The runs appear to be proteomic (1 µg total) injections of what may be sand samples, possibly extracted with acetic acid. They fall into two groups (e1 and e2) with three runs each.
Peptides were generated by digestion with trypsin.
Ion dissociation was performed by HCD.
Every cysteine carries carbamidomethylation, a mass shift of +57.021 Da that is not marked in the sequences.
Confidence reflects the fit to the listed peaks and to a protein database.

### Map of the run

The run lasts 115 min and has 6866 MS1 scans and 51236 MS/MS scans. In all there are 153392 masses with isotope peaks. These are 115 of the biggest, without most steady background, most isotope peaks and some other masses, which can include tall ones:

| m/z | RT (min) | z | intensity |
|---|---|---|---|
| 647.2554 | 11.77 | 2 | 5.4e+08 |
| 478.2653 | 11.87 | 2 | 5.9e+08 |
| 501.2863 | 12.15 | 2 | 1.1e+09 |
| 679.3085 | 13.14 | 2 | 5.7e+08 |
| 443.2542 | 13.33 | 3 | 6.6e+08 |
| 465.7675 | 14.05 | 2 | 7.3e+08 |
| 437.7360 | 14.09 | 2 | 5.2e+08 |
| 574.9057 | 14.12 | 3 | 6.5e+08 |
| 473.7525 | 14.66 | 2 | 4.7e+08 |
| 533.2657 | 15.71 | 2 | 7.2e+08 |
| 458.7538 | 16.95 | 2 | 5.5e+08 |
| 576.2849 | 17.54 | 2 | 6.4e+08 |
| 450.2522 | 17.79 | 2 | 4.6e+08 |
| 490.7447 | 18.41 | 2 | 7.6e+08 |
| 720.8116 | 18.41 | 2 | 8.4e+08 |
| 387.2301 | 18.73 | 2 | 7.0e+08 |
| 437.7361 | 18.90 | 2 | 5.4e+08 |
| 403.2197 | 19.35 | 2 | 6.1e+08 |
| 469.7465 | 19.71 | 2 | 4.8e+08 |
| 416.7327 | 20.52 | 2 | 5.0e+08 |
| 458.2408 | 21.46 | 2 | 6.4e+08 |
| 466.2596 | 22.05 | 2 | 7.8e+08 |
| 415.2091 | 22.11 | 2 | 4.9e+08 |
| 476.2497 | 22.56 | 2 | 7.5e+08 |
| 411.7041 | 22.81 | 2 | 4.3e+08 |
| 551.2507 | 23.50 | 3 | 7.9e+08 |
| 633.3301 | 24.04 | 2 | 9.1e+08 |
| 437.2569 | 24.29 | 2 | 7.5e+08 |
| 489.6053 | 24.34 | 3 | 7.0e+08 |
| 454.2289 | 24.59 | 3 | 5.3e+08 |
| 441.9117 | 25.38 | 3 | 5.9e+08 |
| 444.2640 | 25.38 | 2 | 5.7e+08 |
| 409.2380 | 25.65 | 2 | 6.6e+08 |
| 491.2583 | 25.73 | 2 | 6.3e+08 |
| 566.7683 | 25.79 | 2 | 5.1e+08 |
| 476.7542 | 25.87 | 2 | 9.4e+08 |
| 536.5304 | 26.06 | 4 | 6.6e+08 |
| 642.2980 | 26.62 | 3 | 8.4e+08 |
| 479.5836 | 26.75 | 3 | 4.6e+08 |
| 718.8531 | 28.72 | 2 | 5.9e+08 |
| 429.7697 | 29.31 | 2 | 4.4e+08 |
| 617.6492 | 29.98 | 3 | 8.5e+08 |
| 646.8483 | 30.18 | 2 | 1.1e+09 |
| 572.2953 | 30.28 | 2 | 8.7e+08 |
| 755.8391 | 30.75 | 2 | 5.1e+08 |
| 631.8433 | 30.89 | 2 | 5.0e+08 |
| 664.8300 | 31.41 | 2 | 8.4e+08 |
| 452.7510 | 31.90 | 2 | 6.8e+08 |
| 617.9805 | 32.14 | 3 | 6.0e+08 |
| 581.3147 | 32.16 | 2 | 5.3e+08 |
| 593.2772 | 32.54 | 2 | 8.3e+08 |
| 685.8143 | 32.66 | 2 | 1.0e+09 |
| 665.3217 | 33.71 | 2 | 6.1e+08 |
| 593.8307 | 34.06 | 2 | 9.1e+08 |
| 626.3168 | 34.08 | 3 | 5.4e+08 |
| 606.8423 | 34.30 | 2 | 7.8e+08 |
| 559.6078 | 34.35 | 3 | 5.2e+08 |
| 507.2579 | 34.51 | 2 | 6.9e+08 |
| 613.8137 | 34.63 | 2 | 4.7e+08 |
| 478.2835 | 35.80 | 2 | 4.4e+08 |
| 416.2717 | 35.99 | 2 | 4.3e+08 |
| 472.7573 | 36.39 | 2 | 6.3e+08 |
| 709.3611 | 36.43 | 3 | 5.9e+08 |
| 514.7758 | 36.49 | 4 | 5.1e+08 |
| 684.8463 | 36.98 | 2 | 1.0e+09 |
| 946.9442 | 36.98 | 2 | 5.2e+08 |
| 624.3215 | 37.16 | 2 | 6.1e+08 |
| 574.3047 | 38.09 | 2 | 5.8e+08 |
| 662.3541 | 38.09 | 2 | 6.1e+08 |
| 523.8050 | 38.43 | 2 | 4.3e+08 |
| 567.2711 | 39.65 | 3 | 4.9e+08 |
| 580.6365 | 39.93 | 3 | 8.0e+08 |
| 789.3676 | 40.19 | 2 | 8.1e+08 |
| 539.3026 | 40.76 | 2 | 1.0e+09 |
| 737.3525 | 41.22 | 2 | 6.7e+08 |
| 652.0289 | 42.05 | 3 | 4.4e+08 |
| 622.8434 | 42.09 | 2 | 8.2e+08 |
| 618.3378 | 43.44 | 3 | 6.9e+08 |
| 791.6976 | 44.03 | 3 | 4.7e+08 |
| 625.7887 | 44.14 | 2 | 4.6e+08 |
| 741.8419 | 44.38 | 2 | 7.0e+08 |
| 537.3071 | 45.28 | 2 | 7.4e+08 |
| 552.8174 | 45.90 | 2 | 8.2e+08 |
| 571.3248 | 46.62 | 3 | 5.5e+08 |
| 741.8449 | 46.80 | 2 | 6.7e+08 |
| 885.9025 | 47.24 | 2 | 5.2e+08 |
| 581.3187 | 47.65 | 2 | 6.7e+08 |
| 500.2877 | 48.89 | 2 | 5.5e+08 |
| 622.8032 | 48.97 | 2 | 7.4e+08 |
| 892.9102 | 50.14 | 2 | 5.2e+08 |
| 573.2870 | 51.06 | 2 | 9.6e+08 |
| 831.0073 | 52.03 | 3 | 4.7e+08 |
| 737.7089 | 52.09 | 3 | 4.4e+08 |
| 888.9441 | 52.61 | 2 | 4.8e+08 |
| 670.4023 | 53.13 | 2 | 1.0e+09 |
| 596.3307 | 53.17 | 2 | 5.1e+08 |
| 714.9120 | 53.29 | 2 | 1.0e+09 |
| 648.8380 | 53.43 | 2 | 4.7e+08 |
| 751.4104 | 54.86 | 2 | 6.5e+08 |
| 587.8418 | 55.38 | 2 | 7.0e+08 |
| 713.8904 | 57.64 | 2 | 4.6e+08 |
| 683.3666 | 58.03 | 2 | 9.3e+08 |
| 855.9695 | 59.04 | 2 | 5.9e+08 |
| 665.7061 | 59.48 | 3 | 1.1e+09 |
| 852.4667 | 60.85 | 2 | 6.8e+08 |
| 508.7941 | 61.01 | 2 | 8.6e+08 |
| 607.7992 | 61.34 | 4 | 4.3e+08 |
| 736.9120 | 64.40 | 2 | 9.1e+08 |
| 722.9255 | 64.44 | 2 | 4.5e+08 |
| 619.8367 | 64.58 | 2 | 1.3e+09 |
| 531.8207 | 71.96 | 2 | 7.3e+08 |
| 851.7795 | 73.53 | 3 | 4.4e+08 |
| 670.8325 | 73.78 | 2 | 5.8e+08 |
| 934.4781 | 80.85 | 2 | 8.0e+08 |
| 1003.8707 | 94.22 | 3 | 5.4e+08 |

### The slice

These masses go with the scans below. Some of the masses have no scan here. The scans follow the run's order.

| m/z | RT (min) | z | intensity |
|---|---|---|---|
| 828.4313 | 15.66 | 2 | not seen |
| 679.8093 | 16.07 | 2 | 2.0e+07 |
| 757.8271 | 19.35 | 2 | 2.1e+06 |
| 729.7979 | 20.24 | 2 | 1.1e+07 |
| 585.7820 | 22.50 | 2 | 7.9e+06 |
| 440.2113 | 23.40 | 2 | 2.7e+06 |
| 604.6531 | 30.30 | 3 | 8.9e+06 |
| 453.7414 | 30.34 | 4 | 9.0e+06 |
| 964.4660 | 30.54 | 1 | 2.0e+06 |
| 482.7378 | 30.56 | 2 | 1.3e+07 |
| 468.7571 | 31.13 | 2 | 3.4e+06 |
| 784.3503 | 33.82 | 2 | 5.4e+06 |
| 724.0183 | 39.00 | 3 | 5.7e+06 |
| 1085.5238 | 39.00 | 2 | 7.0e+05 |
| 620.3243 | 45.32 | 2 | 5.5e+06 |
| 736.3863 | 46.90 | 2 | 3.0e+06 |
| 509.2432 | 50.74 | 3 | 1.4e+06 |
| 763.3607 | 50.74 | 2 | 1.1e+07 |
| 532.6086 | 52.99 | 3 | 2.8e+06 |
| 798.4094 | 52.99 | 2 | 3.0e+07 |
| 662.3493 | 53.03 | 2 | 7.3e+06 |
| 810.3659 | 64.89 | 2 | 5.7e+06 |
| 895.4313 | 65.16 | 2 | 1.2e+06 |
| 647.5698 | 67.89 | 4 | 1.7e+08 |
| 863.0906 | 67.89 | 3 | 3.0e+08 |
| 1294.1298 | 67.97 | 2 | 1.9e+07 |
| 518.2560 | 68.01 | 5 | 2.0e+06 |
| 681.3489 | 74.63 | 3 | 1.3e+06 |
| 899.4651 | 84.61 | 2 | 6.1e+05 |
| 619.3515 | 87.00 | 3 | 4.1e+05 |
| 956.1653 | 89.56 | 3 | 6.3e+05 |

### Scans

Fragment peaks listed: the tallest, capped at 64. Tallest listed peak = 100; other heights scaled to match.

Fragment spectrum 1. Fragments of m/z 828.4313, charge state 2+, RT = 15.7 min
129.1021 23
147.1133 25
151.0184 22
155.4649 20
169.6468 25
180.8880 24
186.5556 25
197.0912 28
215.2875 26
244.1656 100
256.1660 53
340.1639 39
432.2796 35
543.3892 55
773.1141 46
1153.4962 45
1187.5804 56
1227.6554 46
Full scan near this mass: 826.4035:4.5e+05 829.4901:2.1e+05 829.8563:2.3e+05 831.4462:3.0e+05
Match: IAAVNPHGEGIHTDPK
Reliability: 0.90
Explained peaks: y1-H2O at 129.1021, y1 at 147.1133, y2 at 244.1656, b3 at 256.1660, y11 at 1187.5804

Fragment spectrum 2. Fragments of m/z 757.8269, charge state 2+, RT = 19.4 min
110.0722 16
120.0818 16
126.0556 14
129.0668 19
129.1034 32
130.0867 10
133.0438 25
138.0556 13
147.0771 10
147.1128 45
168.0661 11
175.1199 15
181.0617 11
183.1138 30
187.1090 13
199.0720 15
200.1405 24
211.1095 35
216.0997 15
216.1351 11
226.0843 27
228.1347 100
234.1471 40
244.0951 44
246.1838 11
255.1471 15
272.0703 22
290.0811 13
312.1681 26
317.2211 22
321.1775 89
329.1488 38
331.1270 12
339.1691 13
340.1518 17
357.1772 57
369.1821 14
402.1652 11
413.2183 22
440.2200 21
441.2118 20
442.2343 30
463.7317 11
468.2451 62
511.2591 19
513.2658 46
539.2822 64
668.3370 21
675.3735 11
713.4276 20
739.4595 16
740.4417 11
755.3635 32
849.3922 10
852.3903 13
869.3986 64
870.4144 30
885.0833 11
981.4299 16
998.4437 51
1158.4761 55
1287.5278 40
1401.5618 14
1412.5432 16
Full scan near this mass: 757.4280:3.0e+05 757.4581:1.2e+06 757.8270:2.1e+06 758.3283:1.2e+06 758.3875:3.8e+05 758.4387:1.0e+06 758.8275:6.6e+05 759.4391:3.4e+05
Match: INECENSEAFSSK
Reliability: 0.99
Explained peaks: imm(F) at 120.0818, y1-H2O at 129.1034, y1-NH3 at 130.0867, imm(C(cam)) at 133.0438, y1 at 147.1128, a2 at 200.1405, b2-NH3 at 211.1095, internal-NE-CO at 216.0997, y2-H2O at 216.1351, internal-NE-H2O at 226.0843, b2 at 228.1347, y2 at 234.1471, internal-NE at 244.0951, internal-EC-H2O at 272.0703, internal-EC at 290.0811, y3 at 321.1775, internal-ENS at 331.1270, b3-H2O at 339.1691, b3-NH3 at 340.1518, b3 at 357.1772, y7-H2O 2+ at 369.1821, internal-NSEA at 402.1652, y4 at 468.2451, y5 at 539.2822, y7 at 755.3635, y8 at 869.3986, y9-NH3 at 981.4299, y9 at 998.4437, y10 at 1158.4761, y11 at 1287.5278, y12 at 1401.5618

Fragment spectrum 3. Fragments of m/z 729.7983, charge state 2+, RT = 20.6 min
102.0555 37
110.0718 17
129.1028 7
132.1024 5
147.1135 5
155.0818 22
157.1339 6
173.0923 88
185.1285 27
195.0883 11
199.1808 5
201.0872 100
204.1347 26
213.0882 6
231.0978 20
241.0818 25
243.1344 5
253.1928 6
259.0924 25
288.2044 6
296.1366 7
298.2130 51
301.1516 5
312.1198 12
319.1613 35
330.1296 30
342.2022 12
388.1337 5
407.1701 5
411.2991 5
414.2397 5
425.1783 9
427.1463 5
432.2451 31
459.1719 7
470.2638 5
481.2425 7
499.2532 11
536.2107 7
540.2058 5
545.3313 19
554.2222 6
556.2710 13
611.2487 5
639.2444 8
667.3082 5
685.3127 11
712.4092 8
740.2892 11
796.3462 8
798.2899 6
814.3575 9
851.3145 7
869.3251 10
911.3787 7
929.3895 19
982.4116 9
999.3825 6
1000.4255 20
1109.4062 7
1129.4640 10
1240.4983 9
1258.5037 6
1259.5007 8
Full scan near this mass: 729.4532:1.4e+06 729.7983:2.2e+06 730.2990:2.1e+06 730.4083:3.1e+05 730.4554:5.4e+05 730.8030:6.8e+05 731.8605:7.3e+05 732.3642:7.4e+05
Match: AEEEADEEGHTEL
Reliability: 0.99
Explained peaks: imm(E) at 102.0555, imm(H) at 110.0718, y1 at 132.1024, a2 at 173.0923, internal-GH at 195.0883, b2 at 201.0872, internal-TE-H2O at 213.0882, internal-TE at 231.0978, internal-EE-H2O at 241.0818, y2-H2O at 243.1344, internal-EE at 259.0924, internal-GHT at 296.1366, b3-H2O at 312.1198, b3 at 330.1296, internal-EEE at 388.1337, internal-EGHT at 425.1783, b4 at 459.1719, y4-H2O at 481.2425, y4 at 499.2532, b10-H2O 2+ at 540.2058, y5 at 556.2710, y6-H2O at 667.3082, y6 at 685.3127, y7-H2O at 796.3462, y7 at 814.3575, y8-H2O at 911.3787, y8 at 929.3895, y9-H2O at 982.4116, y9 at 1000.4255, y10 at 1129.4640, y11-H2O at 1240.4983, y11 at 1258.5037, y11 iso1 at 1259.5007

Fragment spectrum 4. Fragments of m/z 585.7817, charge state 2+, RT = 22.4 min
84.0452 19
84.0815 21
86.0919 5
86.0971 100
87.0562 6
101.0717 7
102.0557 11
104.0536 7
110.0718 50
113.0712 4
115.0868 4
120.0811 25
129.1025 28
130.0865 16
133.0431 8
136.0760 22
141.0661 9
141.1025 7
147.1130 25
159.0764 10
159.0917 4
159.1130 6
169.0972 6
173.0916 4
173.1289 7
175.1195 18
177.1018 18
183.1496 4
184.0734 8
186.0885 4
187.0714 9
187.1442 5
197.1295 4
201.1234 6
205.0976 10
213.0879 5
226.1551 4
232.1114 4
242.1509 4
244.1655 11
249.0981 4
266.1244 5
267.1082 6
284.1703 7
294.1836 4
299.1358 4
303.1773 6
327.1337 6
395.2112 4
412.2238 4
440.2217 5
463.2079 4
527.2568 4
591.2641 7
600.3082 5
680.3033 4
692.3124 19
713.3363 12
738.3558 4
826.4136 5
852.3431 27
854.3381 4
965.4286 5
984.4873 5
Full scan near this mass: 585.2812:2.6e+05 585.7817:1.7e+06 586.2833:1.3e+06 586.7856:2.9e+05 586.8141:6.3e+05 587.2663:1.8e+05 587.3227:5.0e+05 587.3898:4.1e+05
Match: GEGTIWDQHK
Reliability: 0.99
Explained peaks: imm(E-H2O) at 84.0452, imm(K-NH3) at 84.0815, imm(L/I) at 86.0971, imm(Q) at 101.0717, imm(E) at 102.0557, imm(H) at 110.0718, y1-H2O at 129.1025, y1-NH3 at 130.0865, y1 at 147.1130, a2 at 159.0764, imm(W) at 159.0917, b2 at 187.0714, y2 at 284.1703, b4-H2O at 327.1337, y3 at 412.2238, y4 at 527.2568, y5 at 713.3363, y6 at 826.4136, y8 at 984.4873

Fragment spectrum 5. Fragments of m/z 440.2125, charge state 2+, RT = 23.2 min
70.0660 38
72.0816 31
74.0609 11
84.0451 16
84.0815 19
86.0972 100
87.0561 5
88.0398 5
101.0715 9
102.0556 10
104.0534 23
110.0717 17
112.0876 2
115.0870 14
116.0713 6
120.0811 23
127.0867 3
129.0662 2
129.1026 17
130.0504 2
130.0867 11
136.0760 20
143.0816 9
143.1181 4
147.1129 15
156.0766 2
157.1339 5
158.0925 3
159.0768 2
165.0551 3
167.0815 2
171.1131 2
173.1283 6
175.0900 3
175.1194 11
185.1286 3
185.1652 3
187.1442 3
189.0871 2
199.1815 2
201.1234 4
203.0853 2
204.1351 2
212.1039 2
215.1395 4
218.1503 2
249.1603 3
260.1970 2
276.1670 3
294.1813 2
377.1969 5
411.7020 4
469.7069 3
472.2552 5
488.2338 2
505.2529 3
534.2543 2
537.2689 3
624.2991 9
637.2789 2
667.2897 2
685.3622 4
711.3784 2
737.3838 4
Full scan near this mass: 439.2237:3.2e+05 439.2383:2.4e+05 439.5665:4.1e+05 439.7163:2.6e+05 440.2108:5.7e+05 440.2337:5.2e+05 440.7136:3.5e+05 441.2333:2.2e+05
Match: PNMFNTR
Reliability: 0.35
Explained peaks: imm(P) at 70.0660, imm(T) at 74.0609, imm(N) at 87.0561, imm(M) at 104.0534, imm(R-NH3) at 112.0876, imm(F) at 120.0811, y1-NH3 at 158.0925, y1 at 175.1194, b2 at 212.1039, y2 at 276.1670, y4 at 537.2689

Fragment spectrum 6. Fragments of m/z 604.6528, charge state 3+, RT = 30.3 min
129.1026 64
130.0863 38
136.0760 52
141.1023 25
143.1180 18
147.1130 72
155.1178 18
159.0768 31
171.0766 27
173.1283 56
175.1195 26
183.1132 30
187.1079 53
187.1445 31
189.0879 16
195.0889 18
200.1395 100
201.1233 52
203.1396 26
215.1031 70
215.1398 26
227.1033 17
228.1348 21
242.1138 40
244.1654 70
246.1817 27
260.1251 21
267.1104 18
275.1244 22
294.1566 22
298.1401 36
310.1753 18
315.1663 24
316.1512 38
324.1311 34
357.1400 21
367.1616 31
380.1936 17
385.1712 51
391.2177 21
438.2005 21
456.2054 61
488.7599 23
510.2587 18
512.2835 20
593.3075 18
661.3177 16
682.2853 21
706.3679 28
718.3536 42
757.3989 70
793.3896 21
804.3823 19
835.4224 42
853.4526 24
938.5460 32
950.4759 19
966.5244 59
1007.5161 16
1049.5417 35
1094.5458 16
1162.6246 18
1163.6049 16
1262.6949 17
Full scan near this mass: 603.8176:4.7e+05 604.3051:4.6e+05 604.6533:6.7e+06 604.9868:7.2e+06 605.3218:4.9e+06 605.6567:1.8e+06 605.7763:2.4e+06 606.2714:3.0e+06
Match: NLEGHVLTIEGHHEVK
Reliability: 0.99
Explained peaks: y1-H2O at 129.1026, y1-NH3 at 130.0863, y1 at 147.1130, a2 at 200.1395, b2 at 228.1348, y2 at 246.1817, y4 at 512.2835, y6 at 706.3679, y9 at 1049.5417, y10 at 1162.6246, b11 at 1163.6049

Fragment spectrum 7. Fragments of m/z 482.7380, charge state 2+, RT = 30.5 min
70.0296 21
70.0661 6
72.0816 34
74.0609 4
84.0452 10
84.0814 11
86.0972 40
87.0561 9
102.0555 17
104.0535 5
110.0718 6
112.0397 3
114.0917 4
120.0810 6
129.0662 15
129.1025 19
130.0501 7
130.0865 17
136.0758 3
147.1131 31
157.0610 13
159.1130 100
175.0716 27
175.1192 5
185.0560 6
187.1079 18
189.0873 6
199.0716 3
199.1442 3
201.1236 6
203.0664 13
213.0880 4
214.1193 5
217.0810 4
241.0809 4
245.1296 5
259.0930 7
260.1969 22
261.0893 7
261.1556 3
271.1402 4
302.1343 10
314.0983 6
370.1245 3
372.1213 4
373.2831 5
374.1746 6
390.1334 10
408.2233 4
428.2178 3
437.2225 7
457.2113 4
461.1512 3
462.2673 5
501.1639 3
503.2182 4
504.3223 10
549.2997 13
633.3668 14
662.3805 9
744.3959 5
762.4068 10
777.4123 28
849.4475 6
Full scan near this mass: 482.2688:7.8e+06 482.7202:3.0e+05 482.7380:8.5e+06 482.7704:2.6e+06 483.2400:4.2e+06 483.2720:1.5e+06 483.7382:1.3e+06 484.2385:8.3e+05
Match: N[Deamidated]SEEMIIK
Reliability: 0.99
Explained peaks: imm(E-H2O) at 84.0452, imm(K-NH3) at 84.0814, imm(L/I) at 86.0972, imm(E) at 102.0555, imm(M) at 104.0535, y1-H2O at 129.1025, y1-NH3 at 130.0865, y1 at 147.1131, a2 at 175.0716, b2-H2O at 185.0560, b2 at 203.0664, y2 at 260.1969, b3-H2O at 314.0983, internal-EEM-H2O at 372.1213, y3 at 373.2831, internal-EMI at 374.1746, internal-EEM at 390.1334, b4 at 461.1512, internal-EEMI at 503.2182, y4 at 504.3223, y5 at 633.3668, y6-H2O at 744.3959, y6 at 762.4068, y7 at 849.4475

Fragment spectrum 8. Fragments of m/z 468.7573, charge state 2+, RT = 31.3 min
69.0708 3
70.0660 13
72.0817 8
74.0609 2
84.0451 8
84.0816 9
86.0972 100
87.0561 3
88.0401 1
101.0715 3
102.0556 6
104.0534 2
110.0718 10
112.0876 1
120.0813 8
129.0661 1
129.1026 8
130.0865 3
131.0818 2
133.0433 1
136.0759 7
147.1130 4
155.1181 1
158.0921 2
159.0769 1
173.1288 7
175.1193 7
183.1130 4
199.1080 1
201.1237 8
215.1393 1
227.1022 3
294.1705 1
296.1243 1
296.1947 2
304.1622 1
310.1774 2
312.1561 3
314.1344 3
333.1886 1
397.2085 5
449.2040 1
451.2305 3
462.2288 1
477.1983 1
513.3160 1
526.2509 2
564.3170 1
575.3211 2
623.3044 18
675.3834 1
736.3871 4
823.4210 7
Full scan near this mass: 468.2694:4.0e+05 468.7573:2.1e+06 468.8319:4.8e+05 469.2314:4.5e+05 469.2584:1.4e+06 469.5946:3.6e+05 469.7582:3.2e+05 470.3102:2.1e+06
Match: ISLPESYK
Reliability: 0.99
Explained peaks: imm(P) at 70.0660, imm(E-H2O) at 84.0451, imm(K-NH3) at 84.0816, imm(L/I) at 86.0972, imm(E) at 102.0556, y1-H2O at 129.1026, y1-NH3 at 130.0865, imm(Y) at 136.0759, y1 at 147.1130, a2 at 173.1288, b2-H2O at 183.1130, internal-PE-CO at 199.1080, b2 at 201.1237, internal-PE at 227.1022, internal-PES-H2O at 296.1243, b3-H2O at 296.1947, y2 at 310.1774, y5 2+ at 312.1561, internal-PES at 314.1344, y3 at 397.2085, internal-PESY at 477.1983, y4 at 526.2509, y5 at 623.3044, y6 at 736.3871, y7 at 823.4210

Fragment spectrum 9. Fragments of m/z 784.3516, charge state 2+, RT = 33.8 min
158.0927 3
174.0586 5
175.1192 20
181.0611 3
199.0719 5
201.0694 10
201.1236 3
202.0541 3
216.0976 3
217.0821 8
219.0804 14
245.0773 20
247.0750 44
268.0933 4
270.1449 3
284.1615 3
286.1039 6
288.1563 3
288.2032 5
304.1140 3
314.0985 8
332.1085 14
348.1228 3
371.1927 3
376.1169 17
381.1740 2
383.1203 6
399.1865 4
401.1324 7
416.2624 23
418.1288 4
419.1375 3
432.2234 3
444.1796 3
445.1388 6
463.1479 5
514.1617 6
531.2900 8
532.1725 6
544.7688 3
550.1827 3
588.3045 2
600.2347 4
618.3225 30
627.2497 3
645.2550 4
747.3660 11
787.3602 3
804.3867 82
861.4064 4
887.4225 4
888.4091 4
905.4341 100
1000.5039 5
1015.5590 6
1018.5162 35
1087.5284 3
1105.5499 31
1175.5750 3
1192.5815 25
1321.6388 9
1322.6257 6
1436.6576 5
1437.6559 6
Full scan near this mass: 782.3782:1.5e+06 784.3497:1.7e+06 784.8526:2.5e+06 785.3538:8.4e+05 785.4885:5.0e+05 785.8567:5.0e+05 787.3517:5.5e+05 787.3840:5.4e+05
Match: MDESSLTGESDQIR
Reliability: 0.99
Explained peaks: y1-NH3 at 158.0927, y1 at 175.1192, internal-ES-H2O at 199.0719, internal-SL at 201.1236, internal-ES at 217.0821, a2 at 219.0804, internal-DE at 245.0773, b2 at 247.0750, internal-SSL-H2O at 270.1449, internal-ESS-H2O at 286.1039, internal-SSL at 288.1563, y2 at 288.2032, internal-ESS at 304.1140, internal-DES-H2O at 314.0985, internal-DES at 332.1085, a3 at 348.1228, b3 at 376.1169, y3 at 416.2624, b4-H2O at 445.1388, b4 at 463.1479, y4 at 531.2900, b5-H2O at 532.1725, y10-NH3 2+ at 544.7688, b5 at 550.1827, y5 at 618.3225, b6-H2O at 645.2550, y6 at 747.3660, y7-NH3 at 787.3602, y7 at 804.3867, y8-H2O at 887.4225, y8-NH3 at 888.4091, y8 at 905.4341, y9-H2O at 1000.5039, y9 at 1018.5162, y10 at 1105.5499, y11 at 1192.5815, y13 at 1436.6576, y13 iso1 at 1437.6559

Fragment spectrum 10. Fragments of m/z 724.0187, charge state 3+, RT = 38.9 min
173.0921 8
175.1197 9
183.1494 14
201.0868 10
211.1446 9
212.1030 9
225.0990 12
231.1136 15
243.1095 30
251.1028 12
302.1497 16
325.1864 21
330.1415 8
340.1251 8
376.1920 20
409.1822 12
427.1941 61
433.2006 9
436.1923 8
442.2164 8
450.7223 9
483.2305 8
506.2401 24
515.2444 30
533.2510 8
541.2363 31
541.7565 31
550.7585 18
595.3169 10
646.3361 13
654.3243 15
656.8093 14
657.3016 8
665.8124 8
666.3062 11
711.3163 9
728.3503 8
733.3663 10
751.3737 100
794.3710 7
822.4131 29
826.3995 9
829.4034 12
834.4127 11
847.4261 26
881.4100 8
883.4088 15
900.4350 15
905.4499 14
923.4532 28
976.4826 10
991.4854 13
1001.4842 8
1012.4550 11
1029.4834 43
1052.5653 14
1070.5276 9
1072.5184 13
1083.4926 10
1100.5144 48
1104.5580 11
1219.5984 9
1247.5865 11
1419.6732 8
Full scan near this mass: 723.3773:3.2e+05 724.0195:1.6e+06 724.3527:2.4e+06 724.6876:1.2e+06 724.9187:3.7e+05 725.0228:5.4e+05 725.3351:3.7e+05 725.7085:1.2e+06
Match: QTNRPMTAEAFTAPINPSHS
Reliability: 0.99
Explained peaks: internal-TA at 173.0921, internal-PI-CO at 183.1494, internal-AE at 201.0868, internal-PI at 211.1446, b2-H2O at 212.1030, y2-H2O at 225.0990, y2 at 243.1095, internal-PIN at 325.1864, y3 at 330.1415, y7 2+ at 376.1920, y4-H2O at 409.1822, y4 at 427.1941, internal-NPSH at 436.1923, b8 2+ at 450.7223, b4-NH3 at 483.2305, b9-H2O 2+ at 506.2401, b9 2+ at 515.2444, y5 at 541.2363, b10-H2O 2+ at 541.7565, b10 2+ at 550.7585, internal-PINPSH at 646.3361, y6 at 654.3243, b12-H2O 2+ at 665.8124, b12-NH3 2+ at 666.3062, b6-NH3 at 711.3163, b6 at 728.3503, y7-H2O at 733.3663, y7 at 751.3737, y8 at 822.4131, b7 at 829.4034, b8-NH3 at 883.4088, b8 at 900.4350, y9-H2O at 905.4499, y9 at 923.4532, a9 at 1001.4842, b9-NH3 at 1012.4550, b9 at 1029.4834, y10 at 1070.5276, a10 at 1072.5184, b10-NH3 at 1083.4926, b10 at 1100.5144, a11 at 1219.5984, b11 at 1247.5865, b13 at 1419.6732

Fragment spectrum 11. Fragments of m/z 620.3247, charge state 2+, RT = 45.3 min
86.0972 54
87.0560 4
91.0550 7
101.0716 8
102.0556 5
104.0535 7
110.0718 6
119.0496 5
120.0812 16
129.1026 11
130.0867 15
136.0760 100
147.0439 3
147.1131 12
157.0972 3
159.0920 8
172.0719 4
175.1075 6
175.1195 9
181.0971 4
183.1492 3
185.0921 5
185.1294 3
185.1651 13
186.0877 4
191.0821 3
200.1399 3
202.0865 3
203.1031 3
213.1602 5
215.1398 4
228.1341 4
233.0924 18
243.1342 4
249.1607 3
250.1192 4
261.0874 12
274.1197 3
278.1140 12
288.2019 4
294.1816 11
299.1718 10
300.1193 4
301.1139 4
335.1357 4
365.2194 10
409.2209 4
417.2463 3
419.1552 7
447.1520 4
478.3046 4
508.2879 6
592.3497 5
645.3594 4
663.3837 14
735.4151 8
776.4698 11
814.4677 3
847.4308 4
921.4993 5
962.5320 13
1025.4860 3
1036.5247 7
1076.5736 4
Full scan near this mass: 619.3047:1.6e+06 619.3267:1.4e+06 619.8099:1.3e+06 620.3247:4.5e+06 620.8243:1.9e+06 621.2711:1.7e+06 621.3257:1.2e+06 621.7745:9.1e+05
Match: YNGELANIAFK
Reliability: 0.99
Explained peaks: imm(L/I) at 86.0972, imm(N) at 87.0560, imm(E) at 102.0556, imm(F) at 120.0812, y1-H2O at 129.1026, y1-NH3 at 130.0867, imm(Y) at 136.0760, y1 at 147.1131, internal-NG at 172.0719, internal-LA at 185.1294, internal-AN at 186.0877, internal-NI-CO at 200.1399, internal-EL-CO at 215.1398, internal-NI at 228.1341, internal-EL at 243.1342, a2 at 250.1192, b2-NH3 at 261.0874, b2 at 278.1140, y2 at 294.1816, internal-LAN at 299.1718, internal-NGE at 301.1139, b3 at 335.1357, y3 at 365.2194, b4-NH3 at 447.1520, y4 at 478.3046, y5 at 592.3497, y6 at 663.3837, y7 at 776.4698, y9 at 962.5320, y10 at 1076.5736

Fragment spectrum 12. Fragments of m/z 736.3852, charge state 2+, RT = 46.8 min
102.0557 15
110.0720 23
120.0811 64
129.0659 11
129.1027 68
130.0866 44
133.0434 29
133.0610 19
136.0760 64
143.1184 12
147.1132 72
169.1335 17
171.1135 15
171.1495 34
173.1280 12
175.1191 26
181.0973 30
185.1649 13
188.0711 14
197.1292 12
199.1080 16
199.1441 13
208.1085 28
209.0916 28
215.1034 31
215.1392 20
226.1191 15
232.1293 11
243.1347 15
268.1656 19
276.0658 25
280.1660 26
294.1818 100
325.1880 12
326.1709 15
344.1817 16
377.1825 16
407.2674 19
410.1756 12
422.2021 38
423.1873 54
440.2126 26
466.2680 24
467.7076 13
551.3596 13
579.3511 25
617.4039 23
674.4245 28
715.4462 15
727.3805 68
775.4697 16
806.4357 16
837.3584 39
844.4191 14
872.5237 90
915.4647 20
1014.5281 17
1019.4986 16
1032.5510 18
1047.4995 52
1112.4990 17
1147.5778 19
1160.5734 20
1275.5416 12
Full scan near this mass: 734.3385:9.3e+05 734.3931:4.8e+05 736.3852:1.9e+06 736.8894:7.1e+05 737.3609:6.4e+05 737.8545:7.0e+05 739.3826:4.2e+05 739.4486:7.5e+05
Match: QPVDCPTGPLIFK
Reliability: 0.99
Explained peaks: imm(F) at 120.0811, y1-H2O at 129.1027, y1-NH3 at 130.0866, imm(C(cam)) at 133.0434, y1 at 147.1132, internal-PV-CO at 169.1335, internal-PT-CO at 171.1135, internal-PT-H2O at 181.0973, internal-PV at 197.1292, internal-PT at 199.1080, b2-H2O at 208.1085, b2-NH3 at 209.0916, internal-VD at 215.1034, b2 at 226.1191, internal-GPL at 268.1656, internal-DC at 276.0658, y2 at 294.1818, b3 at 325.1880, y3 at 407.2674, b4-H2O at 422.2021, b4-NH3 at 423.1873, b4 at 440.2126, internal-PTGPL at 466.2680, internal-PTGPLI at 579.3511, y5 at 617.4039, y6 at 674.4245, prec-H2O 2+ at 727.3805, y7 at 775.4697, b8-H2O at 837.3584, y8 at 872.5237, y9 at 1032.5510, b10-H2O at 1047.4995, y10 at 1147.5778, b11-H2O at 1160.5734

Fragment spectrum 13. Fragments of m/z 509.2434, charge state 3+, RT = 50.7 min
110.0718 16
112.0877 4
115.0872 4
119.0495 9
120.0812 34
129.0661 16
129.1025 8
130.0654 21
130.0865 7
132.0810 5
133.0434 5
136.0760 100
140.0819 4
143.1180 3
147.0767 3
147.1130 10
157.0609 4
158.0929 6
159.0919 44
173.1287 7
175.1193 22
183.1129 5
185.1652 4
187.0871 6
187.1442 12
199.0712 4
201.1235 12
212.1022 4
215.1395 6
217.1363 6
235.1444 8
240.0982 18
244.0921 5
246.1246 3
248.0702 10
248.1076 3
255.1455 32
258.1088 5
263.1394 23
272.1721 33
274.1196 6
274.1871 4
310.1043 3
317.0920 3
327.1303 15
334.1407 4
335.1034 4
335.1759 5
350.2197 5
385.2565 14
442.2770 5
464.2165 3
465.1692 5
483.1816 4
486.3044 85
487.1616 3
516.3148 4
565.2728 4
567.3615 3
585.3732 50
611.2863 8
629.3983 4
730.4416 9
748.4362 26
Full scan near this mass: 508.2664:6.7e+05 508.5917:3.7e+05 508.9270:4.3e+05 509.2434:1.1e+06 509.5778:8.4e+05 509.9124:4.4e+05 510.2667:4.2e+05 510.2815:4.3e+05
Match: EQSCSWYVTIPR
Reliability: 0.99
Explained peaks: imm(R-NH3) at 112.0877, imm(C(cam)) at 133.0434, imm(Y) at 136.0760, y1-NH3 at 158.0929, imm(W) at 159.0919, internal-VT-CO at 173.1287, y1 at 175.1193, internal-VT-H2O at 183.1129, internal-TI-CO at 187.1442, internal-VT at 201.1235, internal-TI at 215.1395, y4-NH3 2+ at 235.1444, b2-H2O at 240.0982, internal-SW-CO at 246.1246, internal-SC at 248.0702, y2-NH3 at 255.1455, b2 at 258.1088, internal-YV at 263.1394, y2 at 272.1721, internal-SW at 274.1196, internal-SCS-H2O at 317.0920, b3-H2O at 327.1303, internal-SCS at 335.1034, y3 at 385.2565, y4 at 486.3044, b4-H2O at 487.1616, y5-H2O at 567.3615, y5 at 585.3732, y6 at 748.4362
Another precursor seems to contribute: VLHYASELFEGMK (3+, m/z 508.59): y1 at 147.1130, y3 at 335.1759, b3 at 350.2197, y4 at 464.2165, y5 at 611.2863

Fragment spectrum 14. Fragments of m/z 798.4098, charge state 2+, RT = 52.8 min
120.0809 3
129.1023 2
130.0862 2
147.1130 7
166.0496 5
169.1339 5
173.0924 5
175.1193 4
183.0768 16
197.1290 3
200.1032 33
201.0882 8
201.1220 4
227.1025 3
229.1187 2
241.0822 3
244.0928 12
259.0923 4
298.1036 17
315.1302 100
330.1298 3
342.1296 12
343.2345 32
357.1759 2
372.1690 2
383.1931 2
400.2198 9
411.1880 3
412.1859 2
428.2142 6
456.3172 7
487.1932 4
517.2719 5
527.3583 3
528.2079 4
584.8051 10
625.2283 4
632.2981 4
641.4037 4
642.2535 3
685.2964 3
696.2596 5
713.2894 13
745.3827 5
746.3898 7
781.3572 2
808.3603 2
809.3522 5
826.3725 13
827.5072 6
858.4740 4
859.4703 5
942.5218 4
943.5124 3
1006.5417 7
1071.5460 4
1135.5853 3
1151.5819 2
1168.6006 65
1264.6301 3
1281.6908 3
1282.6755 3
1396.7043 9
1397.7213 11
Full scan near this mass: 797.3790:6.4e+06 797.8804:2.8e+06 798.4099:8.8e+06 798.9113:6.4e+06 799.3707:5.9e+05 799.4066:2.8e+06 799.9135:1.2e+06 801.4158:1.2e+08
Match: AQDLPEDWNALPVK
Reliability: 0.99
Explained peaks: y1-H2O at 129.1023, y1-NH3 at 130.0862, y1 at 147.1130, internal-PV-CO at 169.1339, b2-NH3 at 183.0768, internal-PV at 197.1290, b2 at 200.1032, internal-DL-CO at 201.1220, internal-PE at 227.1025, internal-DL at 229.1187, internal-QD at 244.0928, b3-NH3 at 298.1036, b3 at 315.1302, internal-PED at 342.1296, y3 at 343.2345, internal-QDL at 357.1759, internal-WNA at 372.1690, a4 at 400.2198, b4-NH3 at 411.1880, b4 at 428.2142, y4 at 456.3172, internal-DWNA at 487.1932, y5 at 527.3583, internal-PEDW at 528.2079, y10 2+ at 584.8051, y6 at 641.4037, internal-PEDWN at 642.2535, internal-PEDWNA at 713.2894, y9 at 1071.5460, y10-NH3 at 1151.5819, y10 at 1168.6006, y11 at 1281.6908, y12 at 1396.7043
Another precursor seems to contribute: AEEEEFLLDNVER (2+, m/z 796.88): y1 at 175.1193, b2 at 201.0882, b3 at 330.1298, y4 at 517.2719, y5 at 632.2981, y6 at 745.3827, y7 at 858.4740

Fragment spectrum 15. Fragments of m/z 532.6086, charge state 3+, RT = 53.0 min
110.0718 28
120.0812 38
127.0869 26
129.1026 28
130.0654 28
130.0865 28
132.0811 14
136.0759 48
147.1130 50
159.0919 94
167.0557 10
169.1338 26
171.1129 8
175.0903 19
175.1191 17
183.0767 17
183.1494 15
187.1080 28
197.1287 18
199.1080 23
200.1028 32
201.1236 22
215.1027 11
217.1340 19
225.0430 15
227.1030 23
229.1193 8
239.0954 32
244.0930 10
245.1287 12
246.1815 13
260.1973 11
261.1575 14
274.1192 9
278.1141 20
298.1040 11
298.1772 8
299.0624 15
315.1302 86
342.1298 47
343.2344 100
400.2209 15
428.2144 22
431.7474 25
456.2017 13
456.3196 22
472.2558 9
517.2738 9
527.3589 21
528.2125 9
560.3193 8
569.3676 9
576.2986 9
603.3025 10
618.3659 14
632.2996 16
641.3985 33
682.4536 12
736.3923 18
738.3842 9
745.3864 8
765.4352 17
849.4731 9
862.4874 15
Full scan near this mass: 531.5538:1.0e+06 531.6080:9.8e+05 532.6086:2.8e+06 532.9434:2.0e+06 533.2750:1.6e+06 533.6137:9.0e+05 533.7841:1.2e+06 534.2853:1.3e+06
The same neutral mass as scan 14, at another charge and at about the same time. Shared peaks include scan 14's b2, b3, b4, y1, y3, y4, y5 and y6.
Match: AQDLPEDWNALPVK
Reliability: 0.99
Explained peaks: y1-H2O at 129.1026, y1-NH3 at 130.0865, y1 at 147.1130, imm(W) at 159.0919, b2-NH3 at 183.0767, b2 at 200.1028, y2 at 246.1815, b3-NH3 at 298.1040, b3 at 315.1302, internal-PED at 342.1298, y3 at 343.2344, a4 at 400.2209, b4 at 428.2144, y4 at 456.3196, y5 at 527.3589, internal-PEDW at 528.2125, y6 at 641.3985

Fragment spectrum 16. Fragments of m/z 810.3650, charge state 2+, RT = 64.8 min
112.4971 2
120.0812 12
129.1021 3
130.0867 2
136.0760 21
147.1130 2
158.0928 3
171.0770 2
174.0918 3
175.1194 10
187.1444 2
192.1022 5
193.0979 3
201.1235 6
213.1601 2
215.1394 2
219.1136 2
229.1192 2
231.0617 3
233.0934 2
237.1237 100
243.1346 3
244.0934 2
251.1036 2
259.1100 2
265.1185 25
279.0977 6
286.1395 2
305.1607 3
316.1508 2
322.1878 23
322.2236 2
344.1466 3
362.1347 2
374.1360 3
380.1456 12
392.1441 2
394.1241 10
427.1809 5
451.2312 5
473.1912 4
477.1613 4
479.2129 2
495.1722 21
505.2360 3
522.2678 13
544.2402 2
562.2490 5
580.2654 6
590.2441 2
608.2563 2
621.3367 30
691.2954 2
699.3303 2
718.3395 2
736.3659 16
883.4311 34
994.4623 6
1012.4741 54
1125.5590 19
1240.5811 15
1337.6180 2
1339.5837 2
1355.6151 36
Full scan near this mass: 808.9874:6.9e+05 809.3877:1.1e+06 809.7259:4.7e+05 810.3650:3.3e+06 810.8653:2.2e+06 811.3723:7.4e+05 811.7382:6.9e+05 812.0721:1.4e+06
Match: TYDDIEFDVAEFR
Reliability: 0.99
Explained peaks: imm(F) at 120.0812, imm(Y) at 136.0760, y1-NH3 at 158.0928, y1 at 175.1194, internal-DI-CO at 201.1235, internal-IE-CO at 215.1394, internal-DI at 229.1192, internal-DD at 231.0617, a2 at 237.1237, internal-IE at 243.1346, internal-YD-CO at 251.1036, b2 at 265.1185, internal-YD at 279.0977, internal-DVA at 286.1395, y2-NH3 at 305.1607, y2 at 322.1878, internal-DDI at 344.1466, b3-H2O at 362.1347, internal-EFD-H2O at 374.1360, b3 at 380.1456, internal-EFD at 392.1441, internal-YDD at 394.1241, y3 at 451.2312, internal-DDIE at 473.1912, b4-H2O at 477.1613, b4 at 495.1722, y4-NH3 at 505.2360, y4 at 522.2678, a5 at 580.2654, b5-H2O at 590.2441, b5 at 608.2563, y5 at 621.3367, y6 at 736.3659, y7 at 883.4311, y8-H2O at 994.4623, y8 at 1012.4741, y9 at 1125.5590, y10 at 1240.5811, y11 at 1355.6151

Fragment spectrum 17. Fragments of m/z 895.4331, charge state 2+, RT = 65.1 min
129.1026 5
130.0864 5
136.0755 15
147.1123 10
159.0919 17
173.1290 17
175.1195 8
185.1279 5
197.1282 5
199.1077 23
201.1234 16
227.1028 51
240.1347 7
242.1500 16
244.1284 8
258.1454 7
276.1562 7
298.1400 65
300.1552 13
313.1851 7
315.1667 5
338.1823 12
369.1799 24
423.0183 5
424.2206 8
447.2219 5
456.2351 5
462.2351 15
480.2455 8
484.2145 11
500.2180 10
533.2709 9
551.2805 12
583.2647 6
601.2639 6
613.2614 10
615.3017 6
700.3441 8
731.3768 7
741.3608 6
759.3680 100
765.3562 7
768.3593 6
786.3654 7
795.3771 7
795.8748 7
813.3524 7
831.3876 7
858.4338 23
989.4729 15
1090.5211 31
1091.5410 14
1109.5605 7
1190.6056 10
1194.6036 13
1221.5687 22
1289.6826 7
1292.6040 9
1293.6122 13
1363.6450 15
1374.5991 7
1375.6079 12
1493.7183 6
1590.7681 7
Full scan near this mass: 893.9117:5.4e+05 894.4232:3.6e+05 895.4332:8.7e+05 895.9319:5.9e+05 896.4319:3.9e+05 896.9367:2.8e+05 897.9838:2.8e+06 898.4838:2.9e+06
Match: SLPEAAMTMVPEAWEK
Reliability: 0.99
Explained peaks: y1-H2O at 129.1026, y1-NH3 at 130.0864, y1 at 147.1123, imm(W) at 159.0919, a2 at 173.1290, internal-VP at 197.1282, internal-PE-CO at 199.1077, b2 at 201.1234, internal-PE at 227.1028, y2-H2O at 258.1454, y2 at 276.1562, internal-PEA at 298.1400, internal-PEAA at 369.1799, y3 at 462.2351, b5-H2O at 480.2455, internal-PEAAM at 500.2180, y4 at 533.2709, b6-H2O at 551.2805, internal-PEAAMT at 601.2639, internal-PEAWE at 613.2614, b7 at 700.3441, y6-H2O at 741.3608, y6 at 759.3680, y14-H2O 2+ at 786.3654, y14 2+ at 795.3771, y14 2+ iso1 at 795.8748, y7 at 858.4338, y8 at 989.4729, y9 at 1090.5211, y10 at 1221.5687, y11 at 1292.6040, y11 iso1 at 1293.6122, y12 at 1363.6450

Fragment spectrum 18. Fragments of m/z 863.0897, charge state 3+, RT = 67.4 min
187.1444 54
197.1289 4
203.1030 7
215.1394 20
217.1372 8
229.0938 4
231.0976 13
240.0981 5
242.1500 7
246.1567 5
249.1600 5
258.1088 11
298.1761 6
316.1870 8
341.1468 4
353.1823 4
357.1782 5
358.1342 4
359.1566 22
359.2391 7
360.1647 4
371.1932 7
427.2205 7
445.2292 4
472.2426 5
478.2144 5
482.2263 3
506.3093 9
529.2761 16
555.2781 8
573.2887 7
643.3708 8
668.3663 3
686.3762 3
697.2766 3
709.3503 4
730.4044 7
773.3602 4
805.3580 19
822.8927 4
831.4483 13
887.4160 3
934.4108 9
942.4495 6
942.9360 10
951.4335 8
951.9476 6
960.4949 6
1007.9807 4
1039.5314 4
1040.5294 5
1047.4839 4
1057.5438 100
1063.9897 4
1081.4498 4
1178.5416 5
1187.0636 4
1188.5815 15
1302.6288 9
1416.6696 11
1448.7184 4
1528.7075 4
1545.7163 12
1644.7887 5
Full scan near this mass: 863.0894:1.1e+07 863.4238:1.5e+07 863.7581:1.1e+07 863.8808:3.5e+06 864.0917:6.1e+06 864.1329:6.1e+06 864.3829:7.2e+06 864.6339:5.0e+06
Match: TITEQIQEVENNMPETSHFLAR
Reliability: 0.99
Explained peaks: a2 at 187.1444, b2-H2O at 197.1289, internal-TE-CO at 203.1030, b2 at 215.1394, internal-NN at 229.0938, internal-TE at 231.0976, internal-EQ-H2O at 240.0981, internal-QI at 242.1500, y2 at 246.1567, internal-EQ at 258.1088, b3-H2O at 298.1761, b3 at 316.1870, internal-TEQ-H2O at 341.1468, internal-EQI-H2O at 353.1823, internal-QEV at 357.1782, internal-ENN at 358.1342, internal-TEQ at 359.1566, y3 at 359.2391, internal-EQI at 371.1932, b4-H2O at 427.2205, b4 at 445.2292, internal-ITEQ at 472.2426, y4 at 506.3093, y9 2+ at 529.2761, b5-H2O at 555.2781, b5 at 573.2887, y5 at 643.3708, b6-H2O at 668.3663, b6 at 686.3762, y6 at 730.4044, y13 2+ at 773.3602, y14 2+ at 822.8927, y7 at 831.4483, y15 2+ at 887.4160, y16-NH3 2+ at 942.9360, y8 at 960.4949, y17 2+ at 1007.9807, y9-H2O at 1039.5314, y9-H2O iso1 at 1040.5294, y9 at 1057.5438, y20-NH3 2+ at 1178.5416, y20 2+ at 1187.0636, y10 at 1188.5815, y11 at 1302.6288, y12 at 1416.6696, y13 at 1545.7163, y14 at 1644.7887

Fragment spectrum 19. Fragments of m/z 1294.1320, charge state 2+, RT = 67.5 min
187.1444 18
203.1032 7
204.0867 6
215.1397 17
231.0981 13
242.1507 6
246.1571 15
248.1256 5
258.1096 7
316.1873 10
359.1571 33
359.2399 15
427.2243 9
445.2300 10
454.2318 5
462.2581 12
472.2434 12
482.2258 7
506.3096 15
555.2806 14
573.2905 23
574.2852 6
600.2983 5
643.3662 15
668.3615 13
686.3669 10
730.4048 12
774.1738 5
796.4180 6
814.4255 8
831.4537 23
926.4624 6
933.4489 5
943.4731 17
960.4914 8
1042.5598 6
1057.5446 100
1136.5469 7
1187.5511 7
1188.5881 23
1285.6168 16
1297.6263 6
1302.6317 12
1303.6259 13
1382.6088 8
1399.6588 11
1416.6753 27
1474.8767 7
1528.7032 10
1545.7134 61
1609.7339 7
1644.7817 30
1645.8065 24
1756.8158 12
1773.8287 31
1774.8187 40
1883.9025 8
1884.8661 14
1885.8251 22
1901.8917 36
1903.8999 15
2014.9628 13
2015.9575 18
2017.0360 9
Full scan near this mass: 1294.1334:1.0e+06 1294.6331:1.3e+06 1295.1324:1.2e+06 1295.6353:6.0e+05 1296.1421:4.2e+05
The same neutral mass as scan 18, in a different charge state and at about the same time. The peaks in common include scan 18's y7, y8, y9, y10, y11, y12, y13 and y14.
Match: TITEQIQEVENNMPETSHFLAR
Reliability: 0.99
Explained peaks: a2 at 187.1444, internal-TE-CO at 203.1032, b2 at 215.1397, internal-TE at 231.0981, internal-QI at 242.1507, y2 at 246.1571, internal-EQ at 258.1096, b3 at 316.1873, internal-TEQ at 359.1571, y3 at 359.2399, b4-H2O at 427.2243, b4 at 445.2300, internal-ITEQ at 472.2434, y4 at 506.3096, b5-H2O at 555.2806, b5 at 573.2905, y5 at 643.3662, b6-H2O at 668.3615, b6 at 686.3669, y6 at 730.4048, b7-H2O at 796.4180, b7 at 814.4255, y7 at 831.4537, b8-NH3 at 926.4624, b8 at 943.4731, y8 at 960.4914, b9 at 1042.5598, y9 at 1057.5446, y19 2+ at 1136.5469, y10 at 1188.5881, b11 at 1285.6168, y11 at 1302.6317, y11 iso1 at 1303.6259, b12 at 1399.6588, y12 at 1416.6753, y13-NH3 at 1528.7032, y13 at 1545.7134, b14-H2O at 1609.7339, y14 at 1644.7817, b15 at 1756.8158, y15 at 1773.8287, y15 iso1 at 1774.8187, y16-H2O at 1883.9025, y16-NH3 at 1884.8661, y16 at 1901.8917, y17 at 2014.9628, y17 iso1 at 2015.9575

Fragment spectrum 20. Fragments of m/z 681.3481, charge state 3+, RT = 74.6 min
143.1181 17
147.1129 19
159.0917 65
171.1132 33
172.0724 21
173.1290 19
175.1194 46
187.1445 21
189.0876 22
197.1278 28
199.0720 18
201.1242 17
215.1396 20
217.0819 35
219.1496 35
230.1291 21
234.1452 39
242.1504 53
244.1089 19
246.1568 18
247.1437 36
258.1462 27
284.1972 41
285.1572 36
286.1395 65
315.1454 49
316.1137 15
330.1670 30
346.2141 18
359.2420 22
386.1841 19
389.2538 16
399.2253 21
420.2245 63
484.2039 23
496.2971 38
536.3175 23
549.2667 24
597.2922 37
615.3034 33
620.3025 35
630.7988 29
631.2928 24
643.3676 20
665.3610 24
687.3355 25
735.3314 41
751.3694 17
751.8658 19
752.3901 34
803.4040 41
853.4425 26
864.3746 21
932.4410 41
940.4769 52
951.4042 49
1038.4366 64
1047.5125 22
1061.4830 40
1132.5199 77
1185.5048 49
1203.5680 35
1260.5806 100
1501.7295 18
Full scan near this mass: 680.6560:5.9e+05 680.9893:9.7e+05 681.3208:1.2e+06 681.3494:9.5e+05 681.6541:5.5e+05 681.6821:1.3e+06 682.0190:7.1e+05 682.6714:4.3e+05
Match: LGIAWGALGAAEECFHLAR
Reliability: 0.99
Explained peaks: a2 at 143.1181, imm(W) at 159.0917, b2 at 171.1132, y1 at 175.1194, internal-GIA at 242.1504, y2 at 246.1568, b3 at 284.1972, internal-AWG at 315.1454, y3 at 359.2420, internal-AWGA at 386.1841, y4 at 496.2971, y11 2+ at 630.7988, y5 at 643.3676, y12 2+ at 687.3355, y14 2+ at 751.3694, y14 2+ iso1 at 751.8658, y6 at 803.4040, y7 at 932.4410, y8 at 1061.4830, y9 at 1132.5199, y10 at 1203.5680, y11 at 1260.5806, y14 at 1501.7295

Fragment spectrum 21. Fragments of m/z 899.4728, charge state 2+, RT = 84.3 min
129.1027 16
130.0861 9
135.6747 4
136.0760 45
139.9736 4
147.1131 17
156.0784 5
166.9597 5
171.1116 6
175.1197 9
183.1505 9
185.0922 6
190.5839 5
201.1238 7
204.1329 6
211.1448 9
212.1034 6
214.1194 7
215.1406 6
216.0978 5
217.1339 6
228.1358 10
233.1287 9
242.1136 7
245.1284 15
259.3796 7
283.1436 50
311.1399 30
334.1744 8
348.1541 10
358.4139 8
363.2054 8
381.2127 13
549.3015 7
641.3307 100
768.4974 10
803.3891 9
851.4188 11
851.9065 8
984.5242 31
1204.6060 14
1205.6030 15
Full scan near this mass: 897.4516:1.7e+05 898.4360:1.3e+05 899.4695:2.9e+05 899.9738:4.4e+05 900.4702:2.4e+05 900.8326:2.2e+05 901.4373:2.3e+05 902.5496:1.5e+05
Match: FYLGLGYPFVPYSFK
Reliability: 0.90
Explained peaks: y1-H2O at 129.1027, y1-NH3 at 130.0861, imm(Y) at 136.0760, y1 at 147.1131, internal-LG at 171.1116, internal-PF-CO at 217.1339, internal-GLG at 228.1358, internal-PF at 245.1284, a2 at 283.1436, b2 at 311.1399, internal-YLG at 334.1744, internal-PYS at 348.1541, y3-H2O at 363.2054, y3 at 381.2127, y5 at 641.3307, y8 at 984.5242, y10 at 1204.6060, y10 iso1 at 1205.6030

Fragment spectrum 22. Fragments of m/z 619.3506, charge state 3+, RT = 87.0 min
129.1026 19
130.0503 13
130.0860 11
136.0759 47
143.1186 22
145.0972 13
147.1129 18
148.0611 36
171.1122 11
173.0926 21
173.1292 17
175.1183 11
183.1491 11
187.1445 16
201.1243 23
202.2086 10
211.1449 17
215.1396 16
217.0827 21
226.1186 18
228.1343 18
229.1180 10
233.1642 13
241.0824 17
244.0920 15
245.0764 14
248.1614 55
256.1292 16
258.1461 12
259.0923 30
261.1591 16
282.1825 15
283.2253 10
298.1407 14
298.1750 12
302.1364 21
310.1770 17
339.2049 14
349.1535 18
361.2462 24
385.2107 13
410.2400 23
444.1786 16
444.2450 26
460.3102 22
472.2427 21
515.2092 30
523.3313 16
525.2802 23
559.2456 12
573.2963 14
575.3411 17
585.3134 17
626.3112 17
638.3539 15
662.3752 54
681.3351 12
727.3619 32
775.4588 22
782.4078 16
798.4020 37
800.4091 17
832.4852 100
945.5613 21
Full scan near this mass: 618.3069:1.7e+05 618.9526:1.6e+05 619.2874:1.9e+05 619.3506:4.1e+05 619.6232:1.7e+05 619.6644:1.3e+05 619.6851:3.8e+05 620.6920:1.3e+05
Match: ATTDPLAGALLGLSDVITK
Reliability: 0.99
Explained peaks: y1-H2O at 129.1026, y1-NH3 at 130.0860, a2 at 145.0972, y1 at 147.1129, b2 at 173.0926, y2 at 248.1614, b3-H2O at 256.1292, internal-GLS at 258.1461, internal-PLA at 282.1825, internal-SDV at 302.1364, internal-PLAG at 339.2049, y3 at 361.2462, internal-PLAGA at 410.2400, y4 at 460.3102, y5 at 575.3411, y6 at 662.3752, b8 at 727.3619, y7 at 775.4588, b9 at 798.4020, y8 at 832.4852, y9 at 945.5613

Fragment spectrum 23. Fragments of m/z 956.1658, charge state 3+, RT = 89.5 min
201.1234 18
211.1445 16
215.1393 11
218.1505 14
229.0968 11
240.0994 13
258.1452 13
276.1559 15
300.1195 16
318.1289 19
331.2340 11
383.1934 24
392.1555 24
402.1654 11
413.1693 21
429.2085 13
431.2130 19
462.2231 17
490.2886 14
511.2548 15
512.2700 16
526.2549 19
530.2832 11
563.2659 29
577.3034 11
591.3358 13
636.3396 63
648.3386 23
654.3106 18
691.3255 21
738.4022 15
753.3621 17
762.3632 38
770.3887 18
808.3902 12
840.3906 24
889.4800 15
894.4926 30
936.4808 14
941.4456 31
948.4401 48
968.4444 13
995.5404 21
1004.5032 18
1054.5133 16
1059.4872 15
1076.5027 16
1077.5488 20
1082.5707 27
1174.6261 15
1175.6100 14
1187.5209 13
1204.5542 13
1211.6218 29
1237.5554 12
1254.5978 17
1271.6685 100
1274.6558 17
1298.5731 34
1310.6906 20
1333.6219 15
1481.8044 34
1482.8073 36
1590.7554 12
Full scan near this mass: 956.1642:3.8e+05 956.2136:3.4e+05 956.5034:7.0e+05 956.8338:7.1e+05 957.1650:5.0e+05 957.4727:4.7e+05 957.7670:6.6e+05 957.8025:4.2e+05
Match: SINNPMIGNETTLPIPGLDQLAMDIAK
Reliability: 0.99
Explained peaks: b2 at 201.1234, y2 at 218.1505, y3 at 331.2340, internal-PGLD at 383.1934, internal-GNET at 402.1654, b4 at 429.2085, internal-PGLDQ at 511.2548, b5 at 526.2549, y5 at 577.3034, y12 2+ at 636.3396, y6 at 648.3386, b7-NH3 at 753.3621, b7 at 770.3887, y8 at 889.4800, b9 at 941.4456, y9 at 1004.5032, y11 at 1174.6261, y12 at 1271.6685, y14 at 1481.8044, y14 iso1 at 1482.8073

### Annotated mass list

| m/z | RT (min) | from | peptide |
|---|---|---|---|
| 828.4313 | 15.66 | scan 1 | IAAVNPHGEGIHTDPK |
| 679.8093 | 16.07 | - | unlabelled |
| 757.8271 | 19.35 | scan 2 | INECENSEAFSSK |
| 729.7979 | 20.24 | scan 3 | AEEEADEEGHTEL |
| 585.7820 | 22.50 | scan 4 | GEGTIWDQHK |
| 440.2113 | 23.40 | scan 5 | PNMFNTR (only a guess) |
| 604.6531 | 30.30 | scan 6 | NLEGHVLTIEGHHEVK |
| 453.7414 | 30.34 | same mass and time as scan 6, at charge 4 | NLEGHVLTIEGHHEVK |
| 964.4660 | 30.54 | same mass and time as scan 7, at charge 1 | N[Deamidated]SEEMIIK |
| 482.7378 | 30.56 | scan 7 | N[Deamidated]SEEMIIK |
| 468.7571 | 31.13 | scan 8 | ISLPESYK |
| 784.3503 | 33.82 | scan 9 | MDESSLTGESDQIR |
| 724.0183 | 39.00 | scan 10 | QTNRPMTAEAFTAPINPSHS |
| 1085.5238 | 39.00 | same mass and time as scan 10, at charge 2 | QTNRPMTAEAFTAPINPSHS |
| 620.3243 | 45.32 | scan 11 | YNGELANIAFK |
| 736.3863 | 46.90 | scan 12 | QPVDCPTGPLIFK |
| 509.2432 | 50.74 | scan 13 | EQSCSWYVTIPR |
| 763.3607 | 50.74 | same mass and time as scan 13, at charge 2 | EQSCSWYVTIPR |
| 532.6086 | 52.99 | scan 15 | AQDLPEDWNALPVK |
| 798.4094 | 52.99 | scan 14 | AQDLPEDWNALPVK |
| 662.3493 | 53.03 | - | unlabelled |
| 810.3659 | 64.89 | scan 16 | TYDDIEFDVAEFR |
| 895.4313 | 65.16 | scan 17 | SLPEAAMTMVPEAWEK |
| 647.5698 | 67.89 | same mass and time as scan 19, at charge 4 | TITEQIQEVENNMPETSHFLAR |
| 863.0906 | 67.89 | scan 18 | TITEQIQEVENNMPETSHFLAR |
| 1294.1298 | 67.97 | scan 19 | TITEQIQEVENNMPETSHFLAR |
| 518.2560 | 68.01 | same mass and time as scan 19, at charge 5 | TITEQIQEVENNMPETSHFLAR |
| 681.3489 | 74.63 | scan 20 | LGIAWGALGAAEECFHLAR |
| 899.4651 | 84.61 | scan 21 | FYLGLGYPFVPYSFK |
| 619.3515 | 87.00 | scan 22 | ATTDPLAGALLGLSDVITK |
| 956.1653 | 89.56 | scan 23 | SINNPMIGNETTLPIPGLDQLAMDIAK |